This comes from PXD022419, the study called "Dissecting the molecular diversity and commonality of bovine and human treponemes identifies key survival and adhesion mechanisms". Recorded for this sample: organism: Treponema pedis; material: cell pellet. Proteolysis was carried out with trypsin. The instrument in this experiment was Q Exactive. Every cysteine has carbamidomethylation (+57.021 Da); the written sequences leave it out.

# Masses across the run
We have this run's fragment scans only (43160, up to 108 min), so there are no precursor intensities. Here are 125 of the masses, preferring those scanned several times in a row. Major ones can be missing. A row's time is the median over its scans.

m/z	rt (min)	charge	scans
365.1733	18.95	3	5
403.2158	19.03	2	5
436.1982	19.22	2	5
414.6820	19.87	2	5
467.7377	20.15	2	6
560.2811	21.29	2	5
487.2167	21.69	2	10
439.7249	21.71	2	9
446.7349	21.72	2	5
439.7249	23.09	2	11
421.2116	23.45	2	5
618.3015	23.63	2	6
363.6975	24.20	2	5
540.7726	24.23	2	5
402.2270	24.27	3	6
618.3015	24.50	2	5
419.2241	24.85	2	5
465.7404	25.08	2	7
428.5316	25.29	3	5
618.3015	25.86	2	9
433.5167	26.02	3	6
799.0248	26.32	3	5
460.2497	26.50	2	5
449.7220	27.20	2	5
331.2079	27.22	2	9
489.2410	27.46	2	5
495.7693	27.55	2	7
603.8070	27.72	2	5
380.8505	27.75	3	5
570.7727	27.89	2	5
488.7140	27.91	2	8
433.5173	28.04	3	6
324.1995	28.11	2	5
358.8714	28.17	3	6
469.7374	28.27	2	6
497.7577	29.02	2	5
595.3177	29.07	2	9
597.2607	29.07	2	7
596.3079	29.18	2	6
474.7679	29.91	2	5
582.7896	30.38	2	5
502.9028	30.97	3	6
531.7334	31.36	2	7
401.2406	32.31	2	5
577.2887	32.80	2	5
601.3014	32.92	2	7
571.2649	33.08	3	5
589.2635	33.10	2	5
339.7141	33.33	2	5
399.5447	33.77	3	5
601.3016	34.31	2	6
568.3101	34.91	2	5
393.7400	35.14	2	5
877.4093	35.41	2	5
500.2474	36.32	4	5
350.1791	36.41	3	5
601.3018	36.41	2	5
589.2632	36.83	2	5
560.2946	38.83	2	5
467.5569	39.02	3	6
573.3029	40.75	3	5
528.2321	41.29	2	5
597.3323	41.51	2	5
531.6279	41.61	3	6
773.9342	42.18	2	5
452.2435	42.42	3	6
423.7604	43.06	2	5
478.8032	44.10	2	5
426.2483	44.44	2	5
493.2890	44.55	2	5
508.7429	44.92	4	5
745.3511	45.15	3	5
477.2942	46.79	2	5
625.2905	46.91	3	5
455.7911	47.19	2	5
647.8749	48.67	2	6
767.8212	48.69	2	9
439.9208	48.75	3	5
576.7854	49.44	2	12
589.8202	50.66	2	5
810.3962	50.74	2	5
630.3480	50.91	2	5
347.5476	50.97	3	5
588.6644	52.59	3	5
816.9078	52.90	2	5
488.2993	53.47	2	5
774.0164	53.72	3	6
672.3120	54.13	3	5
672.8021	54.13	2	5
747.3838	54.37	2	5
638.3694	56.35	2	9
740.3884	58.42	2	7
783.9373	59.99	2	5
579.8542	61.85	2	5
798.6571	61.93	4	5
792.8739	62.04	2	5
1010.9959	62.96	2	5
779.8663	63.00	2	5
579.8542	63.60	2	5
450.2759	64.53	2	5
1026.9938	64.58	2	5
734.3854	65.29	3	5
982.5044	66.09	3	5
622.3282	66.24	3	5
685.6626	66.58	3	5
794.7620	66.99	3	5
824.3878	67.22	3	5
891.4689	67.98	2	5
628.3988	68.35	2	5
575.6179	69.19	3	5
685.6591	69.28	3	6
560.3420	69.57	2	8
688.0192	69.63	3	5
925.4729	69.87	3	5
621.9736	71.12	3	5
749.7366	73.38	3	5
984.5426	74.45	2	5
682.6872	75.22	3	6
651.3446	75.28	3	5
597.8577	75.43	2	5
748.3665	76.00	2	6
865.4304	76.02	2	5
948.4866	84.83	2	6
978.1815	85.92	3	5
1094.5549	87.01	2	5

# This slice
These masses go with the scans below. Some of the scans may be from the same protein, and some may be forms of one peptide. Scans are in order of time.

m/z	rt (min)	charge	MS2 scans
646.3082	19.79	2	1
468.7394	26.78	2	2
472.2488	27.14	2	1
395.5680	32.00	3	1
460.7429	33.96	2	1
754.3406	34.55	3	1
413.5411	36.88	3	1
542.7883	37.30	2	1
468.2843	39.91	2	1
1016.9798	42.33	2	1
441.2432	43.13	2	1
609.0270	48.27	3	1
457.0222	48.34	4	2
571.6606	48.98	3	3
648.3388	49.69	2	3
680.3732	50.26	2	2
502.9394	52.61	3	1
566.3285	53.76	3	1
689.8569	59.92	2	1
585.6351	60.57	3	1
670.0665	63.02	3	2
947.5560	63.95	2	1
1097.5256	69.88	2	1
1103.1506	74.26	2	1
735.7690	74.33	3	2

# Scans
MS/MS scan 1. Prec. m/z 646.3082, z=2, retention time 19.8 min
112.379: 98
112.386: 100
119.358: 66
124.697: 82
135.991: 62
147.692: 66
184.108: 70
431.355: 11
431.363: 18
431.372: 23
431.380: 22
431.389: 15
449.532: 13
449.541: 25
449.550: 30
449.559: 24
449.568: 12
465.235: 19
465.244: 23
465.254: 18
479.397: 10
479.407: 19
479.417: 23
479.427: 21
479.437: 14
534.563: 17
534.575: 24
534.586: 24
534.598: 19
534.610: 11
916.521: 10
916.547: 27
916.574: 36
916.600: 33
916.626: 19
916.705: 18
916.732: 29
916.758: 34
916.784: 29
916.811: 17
Interpretation: no reliable match

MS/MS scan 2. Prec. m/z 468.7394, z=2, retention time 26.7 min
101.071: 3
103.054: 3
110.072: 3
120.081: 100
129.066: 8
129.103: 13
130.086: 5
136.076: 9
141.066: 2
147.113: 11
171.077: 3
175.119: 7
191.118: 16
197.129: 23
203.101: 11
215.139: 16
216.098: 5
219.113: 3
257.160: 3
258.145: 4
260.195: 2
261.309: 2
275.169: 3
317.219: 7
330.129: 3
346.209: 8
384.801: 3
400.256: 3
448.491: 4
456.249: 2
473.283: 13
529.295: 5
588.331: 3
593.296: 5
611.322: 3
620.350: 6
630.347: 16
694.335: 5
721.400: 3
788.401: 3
Interpretation: ELTEM(ox)GLK 0.99
Assigned peaks: 147.11 -> y1, 260.20 -> y2, 317.22 -> y3, 593.30 -> y5, 694.34 -> y6, 129.10 -> y1-H2O, 130.09 -> y1-NH3, 400.26 -> y4-CH4SO, 529.30 -> y5-CH4SO, 630.35 -> y6-CH4SO, 215.14 -> a2

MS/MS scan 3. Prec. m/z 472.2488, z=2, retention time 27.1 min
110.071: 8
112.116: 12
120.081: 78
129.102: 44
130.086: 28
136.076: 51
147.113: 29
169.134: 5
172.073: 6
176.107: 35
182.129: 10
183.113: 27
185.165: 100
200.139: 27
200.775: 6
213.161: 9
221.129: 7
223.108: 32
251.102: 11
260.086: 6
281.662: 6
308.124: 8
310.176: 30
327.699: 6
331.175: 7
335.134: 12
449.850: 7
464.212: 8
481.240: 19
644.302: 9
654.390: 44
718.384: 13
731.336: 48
Interpretation: LVSYGNYK 0.99
Assigned peaks: 147.11 -> y1, 310.18 -> y2, 481.24 -> y4, 644.30 -> y5, 731.34 -> y6, 213.16 -> b2, 129.10 -> y1-H2O, 130.09 -> y1-NH3, 464.21 -> y4-NH3, 185.17 -> a2, 172.07 -> int. GN, 223.11 -> int. SY-CO, 251.10 -> int. SY, 308.12 -> int. SYG, 335.13 -> int. YGN, 136.08 -> imm. Y

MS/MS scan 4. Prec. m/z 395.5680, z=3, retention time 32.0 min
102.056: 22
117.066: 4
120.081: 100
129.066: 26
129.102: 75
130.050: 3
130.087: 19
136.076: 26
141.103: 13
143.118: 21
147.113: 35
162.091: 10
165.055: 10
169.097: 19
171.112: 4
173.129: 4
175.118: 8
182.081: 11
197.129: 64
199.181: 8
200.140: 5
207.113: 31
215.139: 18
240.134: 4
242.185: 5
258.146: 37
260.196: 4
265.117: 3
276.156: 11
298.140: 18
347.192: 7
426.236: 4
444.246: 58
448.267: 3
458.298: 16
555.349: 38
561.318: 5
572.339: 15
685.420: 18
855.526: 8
Interpretation: EISGILKPAEK 0.99
Assigned peaks: 147.11 -> y1, 276.16 -> y2, 347.19 -> y3, 444.25 -> y4, 572.34 -> y5, 685.42 -> y6, 855.53 -> y8, 129.10 -> y1-H2O, 130.09 -> y1-NH3, 258.15 -> y2-H2O, 426.24 -> y4-H2O, 102.06 -> a1, 215.14 -> a2, 298.14 -> int. PAE

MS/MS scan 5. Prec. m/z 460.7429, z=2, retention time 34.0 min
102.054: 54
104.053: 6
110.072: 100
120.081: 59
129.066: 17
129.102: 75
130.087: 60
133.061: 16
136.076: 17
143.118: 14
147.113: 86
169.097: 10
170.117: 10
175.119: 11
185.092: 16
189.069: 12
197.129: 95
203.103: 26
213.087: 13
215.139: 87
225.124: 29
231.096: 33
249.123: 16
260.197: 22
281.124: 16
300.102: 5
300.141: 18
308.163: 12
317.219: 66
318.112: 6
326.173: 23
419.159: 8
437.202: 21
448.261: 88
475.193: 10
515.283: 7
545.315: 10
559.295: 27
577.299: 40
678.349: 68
Compared with scan 2, the neutral mass is about 15.99 Da lighter. The peaks in common include that scan's y1, y2 and y3. Shifted by that mass: scan 2's y5 to 577.30, y6 to 678.35.
Interpretation: ELTEMGLK 0.99
Assigned peaks: 147.11 -> y1, 260.20 -> y2, 317.22 -> y3, 448.26 -> y4, 577.30 -> y5, 678.35 -> y6, 129.10 -> y1-H2O, 130.09 -> y1-NH3, 559.30 -> y5-H2O, 225.12 -> b2-H2O, 326.17 -> b3-H2O, 102.05 -> a1, 215.14 -> a2, 189.07 -> int. MG, 203.10 -> int. TE-CO, 213.09 -> int. TE-H2O, 231.10 -> int. TE, 300.10 -> int. EMG-H2O, 318.11 -> int. EMG, 419.16 -> int. TEMG, 104.05 -> imm. M

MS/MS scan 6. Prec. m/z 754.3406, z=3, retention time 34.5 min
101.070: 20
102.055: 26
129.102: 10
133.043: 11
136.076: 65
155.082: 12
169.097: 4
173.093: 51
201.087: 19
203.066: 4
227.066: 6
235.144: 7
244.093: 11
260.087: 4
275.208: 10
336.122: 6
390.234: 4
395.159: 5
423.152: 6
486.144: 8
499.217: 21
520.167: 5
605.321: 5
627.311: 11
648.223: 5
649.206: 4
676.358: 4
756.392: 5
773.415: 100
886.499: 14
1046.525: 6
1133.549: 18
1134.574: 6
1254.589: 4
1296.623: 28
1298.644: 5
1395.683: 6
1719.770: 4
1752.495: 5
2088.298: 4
Interpretation: AEQDSDGYVYSCLPANTDKK 0.99
Assigned peaks: 275.21 -> y2, 390.23 -> y3, 605.32 -> y5, 676.36 -> y6, 773.42 -> y7, 886.50 -> y8, 1046.53 -> y9, 1133.55 -> y10, 1296.62 -> y11, 1395.68 -> y12, 201.09 -> b2, 129.10 -> y1-H2O, 756.39 -> y7-NH3, 173.09 -> a2, 169.10 -> int. PA, 203.07 -> int. DS, 244.09 -> int. QD, 260.09 -> int. SDG, 423.15 -> int. SDGY, 499.22 -> int. PANTD, 627.31 -> int. PANTDK, 101.07 -> imm. Q, 102.06 -> imm. E, 133.04 -> imm. C(cam), 136.08 -> imm. Y

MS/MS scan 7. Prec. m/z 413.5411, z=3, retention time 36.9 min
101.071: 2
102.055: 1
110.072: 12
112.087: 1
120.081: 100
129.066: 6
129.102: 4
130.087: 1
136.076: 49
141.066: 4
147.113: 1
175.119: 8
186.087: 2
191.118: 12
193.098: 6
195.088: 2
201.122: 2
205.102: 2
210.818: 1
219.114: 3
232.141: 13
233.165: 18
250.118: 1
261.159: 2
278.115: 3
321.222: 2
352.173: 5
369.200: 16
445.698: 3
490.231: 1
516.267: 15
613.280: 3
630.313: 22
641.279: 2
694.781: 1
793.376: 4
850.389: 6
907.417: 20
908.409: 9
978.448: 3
Interpretation: IFAGGYNFHGR 0.99
Assigned peaks: 175.12 -> y1, 232.14 -> y2, 369.20 -> y3, 516.27 -> y4, 630.31 -> y5, 793.38 -> y6, 850.39 -> y7, 907.42 -> y8, 978.45 -> y9, 261.16 -> b2, 352.17 -> y3-NH3, 613.28 -> y5-NH3, 445.70 -> y8-NH3++, 233.17 -> a2, 101.07 -> int. AG-CO, 129.07 -> int. AG, 186.09 -> int. AGG, 191.12 -> int. FA-CO, 195.09 -> int. HG, 219.11 -> int. FA, 250.12 -> int. YN-CO, 278.12 -> int. YN, 110.07 -> imm. H, 112.09 -> imm. R-NH3, 120.08 -> imm. F, 136.08 -> imm. Y

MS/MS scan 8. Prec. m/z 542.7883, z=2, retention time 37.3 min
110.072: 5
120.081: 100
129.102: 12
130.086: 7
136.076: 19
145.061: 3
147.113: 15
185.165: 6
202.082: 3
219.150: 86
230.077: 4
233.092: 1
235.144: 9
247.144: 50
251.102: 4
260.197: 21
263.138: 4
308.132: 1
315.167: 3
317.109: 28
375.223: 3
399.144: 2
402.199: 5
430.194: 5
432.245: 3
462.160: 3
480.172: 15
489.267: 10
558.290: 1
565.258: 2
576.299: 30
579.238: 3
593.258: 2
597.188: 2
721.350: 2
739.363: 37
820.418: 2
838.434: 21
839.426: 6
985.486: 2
Interpretation: VFVYSGGDIK 0.99
Assigned peaks: 147.11 -> y1, 260.20 -> y2, 375.22 -> y3, 432.25 -> y4, 489.27 -> y5, 576.30 -> y6, 739.36 -> y7, 838.43 -> y8, 247.14 -> b2, 129.10 -> y1-H2O, 130.09 -> y1-NH3, 558.29 -> y6-H2O, 721.35 -> y7-H2O, 820.42 -> y8-H2O, 219.15 -> a2, 145.06 -> int. SG, 202.08 -> int. SGG, 230.08 -> int. GGD, 233.09 -> int. YS-H2O, 235.14 -> int. VY-CO, 251.10 -> int. YS, 263.14 -> int. VY, 317.11 -> int. SGGD, 120.08 -> imm. F, 136.08 -> imm. Y

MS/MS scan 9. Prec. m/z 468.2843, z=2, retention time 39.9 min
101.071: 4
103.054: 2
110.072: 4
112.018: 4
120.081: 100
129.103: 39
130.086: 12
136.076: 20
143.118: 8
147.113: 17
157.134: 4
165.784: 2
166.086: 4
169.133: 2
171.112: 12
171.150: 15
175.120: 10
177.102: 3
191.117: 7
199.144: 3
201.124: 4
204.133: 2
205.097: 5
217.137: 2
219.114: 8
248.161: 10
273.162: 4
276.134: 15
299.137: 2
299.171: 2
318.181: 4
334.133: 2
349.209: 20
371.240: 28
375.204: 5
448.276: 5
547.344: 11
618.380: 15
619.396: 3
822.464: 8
Interpretation: LGFAVVTTK 0.99
Assigned peaks: 147.11 -> y1, 248.16 -> y2, 349.21 -> y3, 448.28 -> y4, 547.34 -> y5, 618.38 -> y6, 822.46 -> y8, 171.11 -> b2, 318.18 -> b3, 129.10 -> y1-H2O, 130.09 -> y1-NH3, 143.12 -> a2, 171.15 -> int. VV-CO, 177.10 -> int. GF-CO, 191.12 -> int. FA-CO, 199.14 -> int. VV, 201.12 -> int. VT, 205.10 -> int. GF, 219.11 -> int. FA, 276.13 -> int. GFA, 375.20 -> int. GFAV, 120.08 -> imm. F

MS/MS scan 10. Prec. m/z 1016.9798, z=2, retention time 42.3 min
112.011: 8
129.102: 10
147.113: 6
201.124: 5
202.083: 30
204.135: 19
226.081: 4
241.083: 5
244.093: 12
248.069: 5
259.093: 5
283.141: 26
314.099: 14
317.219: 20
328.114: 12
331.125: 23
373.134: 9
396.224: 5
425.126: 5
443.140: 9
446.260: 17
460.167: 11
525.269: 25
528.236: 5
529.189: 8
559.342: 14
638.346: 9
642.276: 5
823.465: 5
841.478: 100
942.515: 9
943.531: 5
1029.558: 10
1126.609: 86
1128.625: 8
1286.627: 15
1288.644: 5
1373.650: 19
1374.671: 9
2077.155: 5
Interpretation: SNEESLSCPSTPGQLELGK 0.99
Assigned peaks: 147.11 -> y1, 204.14 -> y2, 317.22 -> y3, 446.26 -> y4, 559.34 -> y5, 841.48 -> y8, 942.52 -> y9, 1029.56 -> y10, 1126.61 -> y11, 1286.63 -> y12, 202.08 -> b2, 331.13 -> b3, 460.17 -> b4, 129.10 -> y1-H2O, 823.47 -> y8-H2O, 314.10 -> b3-NH3, 443.14 -> b4-NH3, 529.19 -> b5-H2O, 642.28 -> b6-H2O, 201.12 -> int. SL, 226.08 -> int. NE-H2O, 241.08 -> int. EE-H2O, 244.09 -> int. NE, 248.07 -> int. SC, 259.09 -> int. EE, 283.14 -> int. PGQ, 373.13 -> int. NEE, 396.22 -> int. PGQL, 525.27 -> int. PGQLE, 638.35 -> int. PGQLEL

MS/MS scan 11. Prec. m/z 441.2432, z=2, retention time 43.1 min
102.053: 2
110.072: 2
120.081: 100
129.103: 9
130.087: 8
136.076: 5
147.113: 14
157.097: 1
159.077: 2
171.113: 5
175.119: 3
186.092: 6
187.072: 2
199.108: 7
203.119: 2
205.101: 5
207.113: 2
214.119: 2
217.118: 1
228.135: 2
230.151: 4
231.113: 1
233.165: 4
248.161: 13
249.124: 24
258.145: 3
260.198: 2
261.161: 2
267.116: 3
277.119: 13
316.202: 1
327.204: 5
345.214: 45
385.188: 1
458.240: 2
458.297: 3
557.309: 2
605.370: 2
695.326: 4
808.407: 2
Interpretation: FEFIPTK 0.99
Assigned peaks: 147.11 -> y1, 248.16 -> y2, 345.21 -> y3, 458.30 -> y4, 605.37 -> y5, 277.12 -> b2, 129.10 -> y1-H2O, 130.09 -> y1-NH3, 230.15 -> y2-H2O, 327.20 -> y3-H2O, 249.12 -> a2, 171.11 -> int. PT-CO, 199.11 -> int. PT, 233.17 -> int. FI-CO, 261.16 -> int. FI, 120.08 -> imm. F

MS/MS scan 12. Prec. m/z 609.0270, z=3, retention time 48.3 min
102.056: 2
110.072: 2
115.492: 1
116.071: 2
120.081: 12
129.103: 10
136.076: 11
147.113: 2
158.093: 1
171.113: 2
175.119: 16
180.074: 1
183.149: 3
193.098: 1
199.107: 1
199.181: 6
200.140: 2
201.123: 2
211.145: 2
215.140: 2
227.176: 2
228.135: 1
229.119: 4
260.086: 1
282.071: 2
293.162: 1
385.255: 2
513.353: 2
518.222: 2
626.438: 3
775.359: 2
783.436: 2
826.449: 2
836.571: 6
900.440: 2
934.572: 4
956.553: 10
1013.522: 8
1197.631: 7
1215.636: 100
Interpretation: KSMEELGITPIIKPIR 0.90
Assigned peaks: 175.12 -> y1, 385.26 -> y3, 513.35 -> y4, 626.44 -> y5, 836.57 -> y7, 775.36 -> b7, 158.09 -> y1-NH3, 199.11 -> b2-NH3, 102.06 -> imm. E

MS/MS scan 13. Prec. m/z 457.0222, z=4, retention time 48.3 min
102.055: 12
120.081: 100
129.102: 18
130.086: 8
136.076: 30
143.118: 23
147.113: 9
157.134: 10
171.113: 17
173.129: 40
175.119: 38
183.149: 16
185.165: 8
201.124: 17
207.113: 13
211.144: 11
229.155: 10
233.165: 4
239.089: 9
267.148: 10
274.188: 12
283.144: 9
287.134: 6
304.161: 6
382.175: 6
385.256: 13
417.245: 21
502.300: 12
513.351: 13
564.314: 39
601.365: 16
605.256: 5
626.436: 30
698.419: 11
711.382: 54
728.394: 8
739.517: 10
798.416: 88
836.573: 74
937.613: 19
The same neutral mass as scan 12, in a different charge state and at about the same time. The peaks in common include scan 12's y1, y3, y4, y5 and y7.
Interpretation: KSMEELGITPIIKPIR 0.99
Assigned peaks: 175.12 -> y1, 385.26 -> y3, 513.35 -> y4, 626.44 -> y5, 739.52 -> y6, 836.57 -> y7, 937.61 -> y8, 605.26 -> b5, 102.06 -> imm. E
Likely also present: ISFFIER, 2+, precursor 456.25. Ions: 201.12 -> b2, 304.16 -> y2, 417.25 -> y3, 564.31 -> y4, 711.38 -> y5, 798.42 -> y6

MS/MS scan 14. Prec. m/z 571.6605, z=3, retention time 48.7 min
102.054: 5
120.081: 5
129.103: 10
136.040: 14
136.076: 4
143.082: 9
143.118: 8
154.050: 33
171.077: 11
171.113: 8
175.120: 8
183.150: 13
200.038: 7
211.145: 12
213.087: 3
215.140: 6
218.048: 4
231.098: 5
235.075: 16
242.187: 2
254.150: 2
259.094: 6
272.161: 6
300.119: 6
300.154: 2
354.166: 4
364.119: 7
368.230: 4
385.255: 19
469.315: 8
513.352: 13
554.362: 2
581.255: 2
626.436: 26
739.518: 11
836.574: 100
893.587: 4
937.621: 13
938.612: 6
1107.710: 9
Against scan 12, this peptide measures about 112.10 Da lighter. Recurring here: that scan's y1, y3, y4, y5 and y7.
Interpretation: SM(ox)EELGITPIIKPIR 0.99
Assigned peaks: 175.12 -> y1, 385.26 -> y3, 513.35 -> y4, 626.44 -> y5, 739.52 -> y6, 836.57 -> y7, 937.62 -> y8, 469.32 -> y8++, 1107.71 -> y10, 554.36 -> y10++, 235.08 -> b2, 364.12 -> b3, 368.23 -> y3-NH3, 171.08 -> b2-CH4SO, 300.12 -> b3-CH4SO, 143.12 -> int. LG-CO, 171.11 -> int. LG, 183.15 -> int. PI-CO, 211.15 -> int. PI, 215.14 -> int. IT, 231.10 -> int. EE-CO, 242.19 -> int. IK, 254.15 -> int. GIT-H2O, 259.09 -> int. EE, 272.16 -> int. GIT, 300.15 -> int. ELG, 102.05 -> imm. E

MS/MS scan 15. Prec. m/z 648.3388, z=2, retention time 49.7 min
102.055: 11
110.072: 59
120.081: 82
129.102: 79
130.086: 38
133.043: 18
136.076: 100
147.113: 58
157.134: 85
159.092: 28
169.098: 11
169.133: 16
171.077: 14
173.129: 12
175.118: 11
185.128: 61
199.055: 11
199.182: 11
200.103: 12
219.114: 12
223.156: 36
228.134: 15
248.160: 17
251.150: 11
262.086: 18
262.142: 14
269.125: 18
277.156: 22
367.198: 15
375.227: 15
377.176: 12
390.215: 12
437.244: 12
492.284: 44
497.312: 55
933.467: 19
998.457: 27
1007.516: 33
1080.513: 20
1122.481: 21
Interpretation: unknown

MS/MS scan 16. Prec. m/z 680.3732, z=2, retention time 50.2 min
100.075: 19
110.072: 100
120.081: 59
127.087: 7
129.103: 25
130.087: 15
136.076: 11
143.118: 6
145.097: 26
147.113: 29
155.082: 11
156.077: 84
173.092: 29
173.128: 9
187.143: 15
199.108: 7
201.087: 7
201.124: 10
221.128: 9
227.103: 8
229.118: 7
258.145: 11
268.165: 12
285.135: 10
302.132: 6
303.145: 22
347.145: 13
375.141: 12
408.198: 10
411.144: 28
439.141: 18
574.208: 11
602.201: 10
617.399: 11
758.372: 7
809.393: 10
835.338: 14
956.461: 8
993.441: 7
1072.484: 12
Interpretation: AVPECSVPIFIK 0.50
Assigned peaks: 147.11 -> y1, 617.40 -> y5, 268.17 -> b3, 129.10 -> y1-H2O, 130.09 -> y1-NH3, 143.12 -> a2, 120.08 -> imm. F

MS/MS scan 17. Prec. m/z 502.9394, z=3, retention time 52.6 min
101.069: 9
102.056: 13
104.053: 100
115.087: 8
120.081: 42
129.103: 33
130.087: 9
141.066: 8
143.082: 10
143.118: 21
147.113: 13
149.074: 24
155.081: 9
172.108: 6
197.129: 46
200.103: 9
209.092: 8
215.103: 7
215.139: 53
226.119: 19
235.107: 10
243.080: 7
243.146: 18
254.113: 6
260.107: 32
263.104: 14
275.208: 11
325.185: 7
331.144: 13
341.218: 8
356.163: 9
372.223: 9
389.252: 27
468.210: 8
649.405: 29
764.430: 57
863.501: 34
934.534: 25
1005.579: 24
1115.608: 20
Interpretation: ELMQAAVDFLNKK 0.99
Assigned peaks: 147.11 -> y1, 275.21 -> y2, 389.25 -> y3, 649.41 -> y5, 764.43 -> y6, 863.50 -> y7, 934.53 -> y8, 1005.58 -> y9, 129.10 -> y1-H2O, 130.09 -> y1-NH3, 372.22 -> y3-NH3, 356.16 -> b3-H2O, 102.06 -> a1, 215.14 -> a2, 115.09 -> int. AA-CO, 143.08 -> int. AA, 172.11 -> int. QA-CO, 200.10 -> int. QA, 215.10 -> int. VD, 235.11 -> int. DF-CO, 243.15 -> int. NK, 260.11 -> int. MQ, 263.10 -> int. DF, 331.14 -> int. MQA, 104.05 -> imm. M, 120.08 -> imm. F

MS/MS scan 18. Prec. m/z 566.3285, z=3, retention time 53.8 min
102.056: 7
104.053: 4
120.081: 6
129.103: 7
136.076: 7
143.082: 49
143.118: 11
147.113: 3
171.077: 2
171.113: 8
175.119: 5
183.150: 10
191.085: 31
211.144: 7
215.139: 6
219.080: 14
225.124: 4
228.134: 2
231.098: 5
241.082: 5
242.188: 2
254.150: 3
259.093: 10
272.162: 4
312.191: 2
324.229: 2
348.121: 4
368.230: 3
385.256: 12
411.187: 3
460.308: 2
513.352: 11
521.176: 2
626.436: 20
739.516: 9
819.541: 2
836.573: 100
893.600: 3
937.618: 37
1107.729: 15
Relative to scan 14, this peptide measures about 16.00 Da lighter. Shared peaks include that scan's y1, y3, y4, y5, y6, y7, y8 and y10. Moved by the same mass: that scan's b2 to 219.08, b3 to 348.12.
Interpretation: SMEELGITPIIKPIR 0.99
Assigned peaks: 175.12 -> y1, 385.26 -> y3, 513.35 -> y4, 626.44 -> y5, 739.52 -> y6, 836.57 -> y7, 937.62 -> y8, 1107.73 -> y10, 219.08 -> b2, 348.12 -> b3, 368.23 -> y3-NH3, 819.54 -> y7-NH3, 460.31 -> y8-H2O++, 191.09 -> a2, 143.12 -> int. LG-CO, 171.11 -> int. LG, 183.15 -> int. PI-CO, 211.14 -> int. PI, 215.14 -> int. IT, 231.10 -> int. EE-CO, 241.08 -> int. EE-H2O, 242.19 -> int. IK, 254.15 -> int. GIT-H2O, 259.09 -> int. EE, 272.16 -> int. GIT, 312.19 -> int. ITP, 324.23 -> int. PII, 102.06 -> imm. E, 104.05 -> imm. M

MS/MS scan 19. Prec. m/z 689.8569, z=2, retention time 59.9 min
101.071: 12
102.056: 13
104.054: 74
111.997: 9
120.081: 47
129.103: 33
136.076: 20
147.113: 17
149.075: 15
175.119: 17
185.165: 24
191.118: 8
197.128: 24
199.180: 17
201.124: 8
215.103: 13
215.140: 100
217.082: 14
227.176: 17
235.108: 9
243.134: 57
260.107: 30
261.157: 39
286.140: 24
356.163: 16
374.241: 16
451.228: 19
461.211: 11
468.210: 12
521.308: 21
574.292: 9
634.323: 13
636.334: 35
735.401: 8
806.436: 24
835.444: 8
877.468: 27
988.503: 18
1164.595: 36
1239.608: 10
Against scan 17, this peptide measures about 128.10 Da lighter. The peaks in common include that scan's y1. Moved by the same mass: that scan's y3 to 261.16 (y2 here), y5 to 521.31 (y4 here), y6 to 636.33 (y5 here), y7 to 735.40 (y6 here), y8 to 806.44 (y7 here).
Interpretation: ELMQAAVDFLNK 0.99
Assigned peaks: 147.11 -> y1, 261.16 -> y2, 374.24 -> y3, 521.31 -> y4, 636.33 -> y5, 735.40 -> y6, 806.44 -> y7, 877.47 -> y8, 243.13 -> b2, 129.10 -> y1-H2O, 988.50 -> y9-NH3, 356.16 -> b3-H2O, 102.06 -> a1, 215.14 -> a2, 215.10 -> int. VD, 260.11 -> int. MQ, 286.14 -> int. AVD, 101.07 -> imm. Q, 104.05 -> imm. M, 120.08 -> imm. F

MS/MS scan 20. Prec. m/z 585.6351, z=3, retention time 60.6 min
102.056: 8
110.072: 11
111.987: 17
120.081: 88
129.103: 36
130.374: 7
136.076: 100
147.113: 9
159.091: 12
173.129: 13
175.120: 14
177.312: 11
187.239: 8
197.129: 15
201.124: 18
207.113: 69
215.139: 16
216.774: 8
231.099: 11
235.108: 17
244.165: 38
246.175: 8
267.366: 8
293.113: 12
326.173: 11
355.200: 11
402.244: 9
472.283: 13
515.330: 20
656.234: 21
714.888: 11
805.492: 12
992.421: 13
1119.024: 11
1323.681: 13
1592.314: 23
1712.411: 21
Interpretation: no reliable match

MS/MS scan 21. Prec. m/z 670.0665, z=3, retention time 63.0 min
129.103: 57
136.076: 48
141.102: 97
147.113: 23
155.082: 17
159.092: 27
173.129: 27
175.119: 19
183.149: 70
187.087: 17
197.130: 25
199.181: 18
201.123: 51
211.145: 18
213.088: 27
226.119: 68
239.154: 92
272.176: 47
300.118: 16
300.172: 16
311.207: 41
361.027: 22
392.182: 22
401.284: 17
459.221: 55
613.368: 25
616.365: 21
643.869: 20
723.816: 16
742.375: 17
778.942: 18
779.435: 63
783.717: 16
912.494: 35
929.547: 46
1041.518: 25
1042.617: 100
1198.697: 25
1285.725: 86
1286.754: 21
Interpretation: AGPLLATVSGVLSTKPDLIR 0.90
Assigned peaks: 175.12 -> y1, 401.28 -> y3, 613.37 -> y5, 929.55 -> y8, 1042.62 -> y9, 1198.70 -> y11, 1285.73 -> y12, 778.94 -> y15++, 226.12 -> b3, 912.49 -> y8-NH3

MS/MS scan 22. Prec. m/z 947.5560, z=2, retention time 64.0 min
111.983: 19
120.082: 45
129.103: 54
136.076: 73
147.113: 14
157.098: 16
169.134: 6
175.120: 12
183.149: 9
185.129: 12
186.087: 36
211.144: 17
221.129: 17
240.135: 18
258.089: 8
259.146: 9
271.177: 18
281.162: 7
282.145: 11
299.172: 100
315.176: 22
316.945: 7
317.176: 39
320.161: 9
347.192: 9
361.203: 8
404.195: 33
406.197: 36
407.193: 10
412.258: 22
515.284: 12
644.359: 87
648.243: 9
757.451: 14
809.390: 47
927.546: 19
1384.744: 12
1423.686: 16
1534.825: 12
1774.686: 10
Interpretation: NALLVAGGTGIAVLPSLAEK 0.90
Assigned peaks: 147.11 -> y1, 347.19 -> y3, 644.36 -> y6, 757.45 -> y7, 927.55 -> y9, 186.09 -> b2, 299.17 -> b3, 412.26 -> b4, 129.10 -> y1-H2O, 281.16 -> b3-H2O, 282.15 -> b3-NH3, 271.18 -> a3

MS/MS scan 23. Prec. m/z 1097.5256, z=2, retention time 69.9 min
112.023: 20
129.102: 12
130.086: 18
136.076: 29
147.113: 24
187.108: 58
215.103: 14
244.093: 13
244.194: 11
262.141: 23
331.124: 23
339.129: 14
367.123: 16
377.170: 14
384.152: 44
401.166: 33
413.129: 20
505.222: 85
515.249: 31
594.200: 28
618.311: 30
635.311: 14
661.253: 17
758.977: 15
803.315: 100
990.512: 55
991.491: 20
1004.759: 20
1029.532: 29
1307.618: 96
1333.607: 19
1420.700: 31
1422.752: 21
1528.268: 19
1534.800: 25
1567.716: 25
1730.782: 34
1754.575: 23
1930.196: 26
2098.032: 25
Interpretation: DVEGMELITTDGTTLLGADDK 0.99
Assigned peaks: 147.11 -> y1, 262.14 -> y2, 377.17 -> y3, 505.22 -> y5, 618.31 -> y6, 990.51 -> y10, 1307.62 -> y13, 1420.70 -> y14, 215.10 -> b2, 401.17 -> b4, 661.25 -> b6, 129.10 -> y1-H2O, 130.09 -> y1-NH3, 187.11 -> a2, 244.09 -> int. GAD

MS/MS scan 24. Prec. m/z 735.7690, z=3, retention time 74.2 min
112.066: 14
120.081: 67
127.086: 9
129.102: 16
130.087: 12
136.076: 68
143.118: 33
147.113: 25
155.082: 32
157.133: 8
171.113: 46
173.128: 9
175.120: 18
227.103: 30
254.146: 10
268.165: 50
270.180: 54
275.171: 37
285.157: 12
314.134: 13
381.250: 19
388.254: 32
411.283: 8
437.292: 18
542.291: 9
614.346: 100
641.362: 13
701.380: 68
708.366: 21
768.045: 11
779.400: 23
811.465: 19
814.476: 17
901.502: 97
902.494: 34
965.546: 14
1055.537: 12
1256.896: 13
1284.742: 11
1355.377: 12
Interpretation: AVVVGQSGIPGLLISLSPELGAK 0.99
Assigned peaks: 147.11 -> y1, 275.17 -> y3, 388.25 -> y4, 614.35 -> y6, 701.38 -> y7, 814.48 -> y8, 901.50 -> y9, 171.11 -> b2, 270.18 -> b3, 641.36 -> b7, 811.47 -> b9, 965.55 -> b11, 129.10 -> y1-H2O, 130.09 -> y1-NH3, 143.12 -> a2, 127.09 -> int. PG-CO, 155.08 -> int. PG, 227.10 -> int. PE, 268.17 -> int. GIP, 285.16 -> int. VGQ, 314.13 -> int. SPE, 381.25 -> int. IPGL

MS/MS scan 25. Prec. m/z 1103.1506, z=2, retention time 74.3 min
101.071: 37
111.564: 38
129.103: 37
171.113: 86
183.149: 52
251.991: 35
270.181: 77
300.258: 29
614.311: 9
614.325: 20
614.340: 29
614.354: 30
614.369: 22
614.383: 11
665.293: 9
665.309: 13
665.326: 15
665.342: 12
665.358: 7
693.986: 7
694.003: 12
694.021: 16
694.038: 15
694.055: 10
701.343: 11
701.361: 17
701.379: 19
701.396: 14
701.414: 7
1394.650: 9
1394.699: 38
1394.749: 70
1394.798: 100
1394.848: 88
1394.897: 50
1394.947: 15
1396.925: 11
The same neutral mass as scan 24, at another charge and at about the same time. The peaks in common include scan 24's b2, b3, y6 and y7.
Interpretation: AVVVGQSGIPGLLISLSPELGAK 0.60
Assigned peaks: 614.35 -> y6, 701.38 -> y7, 1394.85 -> y14, 171.11 -> b2, 270.18 -> b3, 129.10 -> y1-H2O, 101.07 -> imm. Q

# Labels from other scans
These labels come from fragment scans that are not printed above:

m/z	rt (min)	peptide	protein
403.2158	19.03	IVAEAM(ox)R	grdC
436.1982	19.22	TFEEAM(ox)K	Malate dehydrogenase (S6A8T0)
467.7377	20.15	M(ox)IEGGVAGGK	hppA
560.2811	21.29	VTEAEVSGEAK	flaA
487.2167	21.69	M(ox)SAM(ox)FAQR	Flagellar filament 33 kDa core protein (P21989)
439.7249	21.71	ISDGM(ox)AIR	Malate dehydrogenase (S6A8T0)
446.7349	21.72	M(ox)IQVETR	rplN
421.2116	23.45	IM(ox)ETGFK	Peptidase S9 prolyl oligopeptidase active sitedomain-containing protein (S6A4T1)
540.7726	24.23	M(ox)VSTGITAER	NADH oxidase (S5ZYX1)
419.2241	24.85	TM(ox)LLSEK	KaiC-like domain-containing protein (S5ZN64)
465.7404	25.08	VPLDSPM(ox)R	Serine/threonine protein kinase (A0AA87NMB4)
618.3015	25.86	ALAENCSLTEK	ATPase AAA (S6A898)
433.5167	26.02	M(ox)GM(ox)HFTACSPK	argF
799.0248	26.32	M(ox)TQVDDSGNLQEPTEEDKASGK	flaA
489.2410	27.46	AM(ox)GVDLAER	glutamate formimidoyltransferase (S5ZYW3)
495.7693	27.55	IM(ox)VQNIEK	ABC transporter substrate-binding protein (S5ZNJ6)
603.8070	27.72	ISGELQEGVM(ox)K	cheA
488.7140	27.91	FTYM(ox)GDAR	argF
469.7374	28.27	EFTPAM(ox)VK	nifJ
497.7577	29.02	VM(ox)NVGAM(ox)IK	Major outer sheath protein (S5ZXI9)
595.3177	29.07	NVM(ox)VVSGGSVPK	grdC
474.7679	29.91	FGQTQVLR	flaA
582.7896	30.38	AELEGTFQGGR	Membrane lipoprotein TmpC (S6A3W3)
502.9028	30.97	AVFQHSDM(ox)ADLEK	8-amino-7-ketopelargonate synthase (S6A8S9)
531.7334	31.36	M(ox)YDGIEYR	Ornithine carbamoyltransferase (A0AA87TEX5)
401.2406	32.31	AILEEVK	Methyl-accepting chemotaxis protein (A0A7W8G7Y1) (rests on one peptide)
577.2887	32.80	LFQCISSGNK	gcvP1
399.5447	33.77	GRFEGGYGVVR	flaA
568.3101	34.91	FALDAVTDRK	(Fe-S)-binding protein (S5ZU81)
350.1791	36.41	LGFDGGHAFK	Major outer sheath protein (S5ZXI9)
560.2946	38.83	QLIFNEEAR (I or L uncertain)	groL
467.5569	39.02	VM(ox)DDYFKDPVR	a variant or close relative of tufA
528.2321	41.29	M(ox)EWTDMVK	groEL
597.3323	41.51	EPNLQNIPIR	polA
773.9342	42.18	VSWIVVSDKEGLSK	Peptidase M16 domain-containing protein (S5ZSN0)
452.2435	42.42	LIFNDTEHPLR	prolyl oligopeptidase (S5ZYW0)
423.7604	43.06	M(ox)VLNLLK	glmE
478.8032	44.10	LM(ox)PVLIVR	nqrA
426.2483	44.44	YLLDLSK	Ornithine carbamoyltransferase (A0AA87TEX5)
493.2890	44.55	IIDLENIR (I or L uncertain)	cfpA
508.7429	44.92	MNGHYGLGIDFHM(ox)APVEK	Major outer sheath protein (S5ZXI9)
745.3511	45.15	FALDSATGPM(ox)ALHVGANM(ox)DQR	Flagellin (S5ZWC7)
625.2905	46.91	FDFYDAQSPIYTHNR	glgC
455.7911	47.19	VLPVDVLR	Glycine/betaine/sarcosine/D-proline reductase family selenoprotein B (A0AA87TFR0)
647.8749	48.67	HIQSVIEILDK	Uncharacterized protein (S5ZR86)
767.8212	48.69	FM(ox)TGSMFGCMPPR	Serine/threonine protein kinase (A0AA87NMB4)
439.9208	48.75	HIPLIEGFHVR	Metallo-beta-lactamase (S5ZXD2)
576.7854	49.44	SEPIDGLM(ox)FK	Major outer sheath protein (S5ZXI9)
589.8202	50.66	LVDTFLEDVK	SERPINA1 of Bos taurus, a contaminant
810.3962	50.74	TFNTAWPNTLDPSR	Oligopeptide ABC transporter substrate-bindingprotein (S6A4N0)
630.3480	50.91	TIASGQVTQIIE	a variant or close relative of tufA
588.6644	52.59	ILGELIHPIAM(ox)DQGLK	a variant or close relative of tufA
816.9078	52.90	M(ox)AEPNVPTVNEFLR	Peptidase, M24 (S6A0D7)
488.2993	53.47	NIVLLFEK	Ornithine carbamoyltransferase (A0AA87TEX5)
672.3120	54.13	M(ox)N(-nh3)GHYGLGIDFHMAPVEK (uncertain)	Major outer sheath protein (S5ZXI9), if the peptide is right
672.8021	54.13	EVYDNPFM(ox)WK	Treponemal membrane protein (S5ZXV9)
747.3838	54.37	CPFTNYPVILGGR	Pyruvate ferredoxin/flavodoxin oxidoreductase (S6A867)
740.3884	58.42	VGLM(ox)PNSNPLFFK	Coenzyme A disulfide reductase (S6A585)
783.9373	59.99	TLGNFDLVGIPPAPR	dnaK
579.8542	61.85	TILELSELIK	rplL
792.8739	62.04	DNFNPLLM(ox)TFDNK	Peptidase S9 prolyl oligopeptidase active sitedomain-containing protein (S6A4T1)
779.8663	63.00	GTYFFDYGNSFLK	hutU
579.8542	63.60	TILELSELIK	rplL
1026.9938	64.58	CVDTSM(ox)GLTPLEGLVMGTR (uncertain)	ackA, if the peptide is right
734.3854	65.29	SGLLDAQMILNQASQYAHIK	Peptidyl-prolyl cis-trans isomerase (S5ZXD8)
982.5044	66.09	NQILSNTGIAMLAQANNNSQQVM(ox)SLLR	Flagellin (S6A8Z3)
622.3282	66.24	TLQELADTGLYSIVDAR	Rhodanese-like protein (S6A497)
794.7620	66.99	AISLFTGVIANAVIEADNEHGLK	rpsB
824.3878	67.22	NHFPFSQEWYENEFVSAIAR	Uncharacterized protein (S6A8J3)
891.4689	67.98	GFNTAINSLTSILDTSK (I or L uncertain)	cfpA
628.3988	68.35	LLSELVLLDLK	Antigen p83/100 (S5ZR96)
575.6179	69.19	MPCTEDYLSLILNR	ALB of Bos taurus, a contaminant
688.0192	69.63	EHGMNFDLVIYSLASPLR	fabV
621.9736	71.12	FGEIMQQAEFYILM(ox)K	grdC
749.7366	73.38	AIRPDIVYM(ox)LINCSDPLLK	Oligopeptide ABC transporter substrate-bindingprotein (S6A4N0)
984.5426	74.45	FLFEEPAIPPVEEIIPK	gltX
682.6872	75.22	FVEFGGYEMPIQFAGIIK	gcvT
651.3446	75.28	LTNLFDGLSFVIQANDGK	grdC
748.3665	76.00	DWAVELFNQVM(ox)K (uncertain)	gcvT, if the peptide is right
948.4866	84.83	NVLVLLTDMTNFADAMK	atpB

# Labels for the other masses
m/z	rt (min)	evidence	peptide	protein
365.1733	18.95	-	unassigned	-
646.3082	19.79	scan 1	unassigned	-
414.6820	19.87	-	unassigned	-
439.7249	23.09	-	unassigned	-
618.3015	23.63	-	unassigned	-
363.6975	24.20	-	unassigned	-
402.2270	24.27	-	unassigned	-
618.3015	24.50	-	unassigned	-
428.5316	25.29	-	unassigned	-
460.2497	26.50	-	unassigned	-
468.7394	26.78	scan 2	ELTEM(ox)GLK	pepT
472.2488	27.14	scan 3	LVSYGNYK	Dihydroorotate dehydrogenase/oxidoreductase, FAD-binding protein (S6A884)
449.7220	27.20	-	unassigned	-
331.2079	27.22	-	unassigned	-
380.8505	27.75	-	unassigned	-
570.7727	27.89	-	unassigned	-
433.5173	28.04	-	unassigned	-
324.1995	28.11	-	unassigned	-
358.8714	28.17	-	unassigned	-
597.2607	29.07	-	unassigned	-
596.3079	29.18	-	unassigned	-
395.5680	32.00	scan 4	EISGILKPAEK	Lipoprotein (S6A5C8)
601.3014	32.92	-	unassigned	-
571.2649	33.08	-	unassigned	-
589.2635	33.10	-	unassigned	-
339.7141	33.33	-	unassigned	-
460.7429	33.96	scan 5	ELTEMGLK	pepT
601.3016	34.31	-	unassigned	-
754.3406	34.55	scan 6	AEQDSDGYVYSCLPANTDKK	pepT
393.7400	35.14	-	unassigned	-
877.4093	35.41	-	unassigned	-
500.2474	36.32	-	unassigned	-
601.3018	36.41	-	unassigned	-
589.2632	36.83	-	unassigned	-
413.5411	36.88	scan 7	IFAGGYNFHGR	pepT
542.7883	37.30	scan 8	VFVYSGGDIK	pepT
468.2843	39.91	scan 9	LGFAVVTTK	Dihydroorotate dehydrogenase/oxidoreductase, FAD-binding protein (S6A884)
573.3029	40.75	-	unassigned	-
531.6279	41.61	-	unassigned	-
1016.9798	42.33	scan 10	SNEESLSCPSTPGQLELGK	pepT
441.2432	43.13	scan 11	FEFIPTK	pepT
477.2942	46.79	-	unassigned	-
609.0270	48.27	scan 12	KSMEELGITPIIKPIR	pepT
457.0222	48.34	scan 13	KSMEELGITPIIKPIR	pepT
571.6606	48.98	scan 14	SM(ox)EELGITPIIKPIR	pepT
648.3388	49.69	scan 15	unassigned	-
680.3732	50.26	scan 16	AVPECSVPIFIK (only a guess)	Dihydroorotate dehydrogenase/oxidoreductase, FAD-binding protein (S6A884), if the peptide is right
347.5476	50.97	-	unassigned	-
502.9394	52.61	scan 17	ELMQAAVDFLNKK	pepT
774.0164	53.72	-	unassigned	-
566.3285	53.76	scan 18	SMEELGITPIIKPIR	pepT
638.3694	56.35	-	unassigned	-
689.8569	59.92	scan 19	ELMQAAVDFLNK	pepT
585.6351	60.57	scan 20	unassigned	-
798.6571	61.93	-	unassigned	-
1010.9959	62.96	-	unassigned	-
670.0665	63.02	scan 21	AGPLLATVSGVLSTKPDLIR	Dihydroorotate dehydrogenase/oxidoreductase, FAD-binding protein (S6A884)
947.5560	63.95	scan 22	NALLVAGGTGIAVLPSLAEK	Dihydroorotate dehydrogenase/oxidoreductase, FAD-binding protein (S6A884)
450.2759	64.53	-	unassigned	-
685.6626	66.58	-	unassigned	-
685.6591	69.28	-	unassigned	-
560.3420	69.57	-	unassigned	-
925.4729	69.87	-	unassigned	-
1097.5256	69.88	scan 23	DVEGMELITTDGTTLLGADDK	pepT
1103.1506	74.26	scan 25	AVVVGQSGIPGLLISLSPELGAK (uncertain)	Lipoprotein (S6A5C8), if the peptide is right
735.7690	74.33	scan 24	AVVVGQSGIPGLLISLSPELGAK	Lipoprotein (S6A5C8)
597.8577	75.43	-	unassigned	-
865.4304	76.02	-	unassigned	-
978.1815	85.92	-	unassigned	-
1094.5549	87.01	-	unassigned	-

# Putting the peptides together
- Scans 2, 5, 6, 7, 8, 10, 11, 12, 13, 14, 17, 18, 19 and 23: 11 peptides of Peptidase T (pepT, S5ZNZ6, Treponema pedis). These scans cover residues 26-44, 49-76, 101-110, 127-147, 298-310, 342-357 and 375-392 of its 410 residues.
- Scans 3, 9, 21 and 22: 4 peptides of Dihydroorotate dehydrogenase/oxidoreductase, FAD-binding protein (TPE_0888, S6A884, Treponema pedis). These scans cover residues 37-56, 62-70, 439-458 and 488-495 of its 599 residues. Scan 16 may belong here too.
- Scans 4 and 24: 2 peptides of Lipoprotein (TPE_2789, S6A5C8, Treponema pedis). These scans cover residues 64-86 and 256-266 of its 471 residues. Scan 25 may belong here too.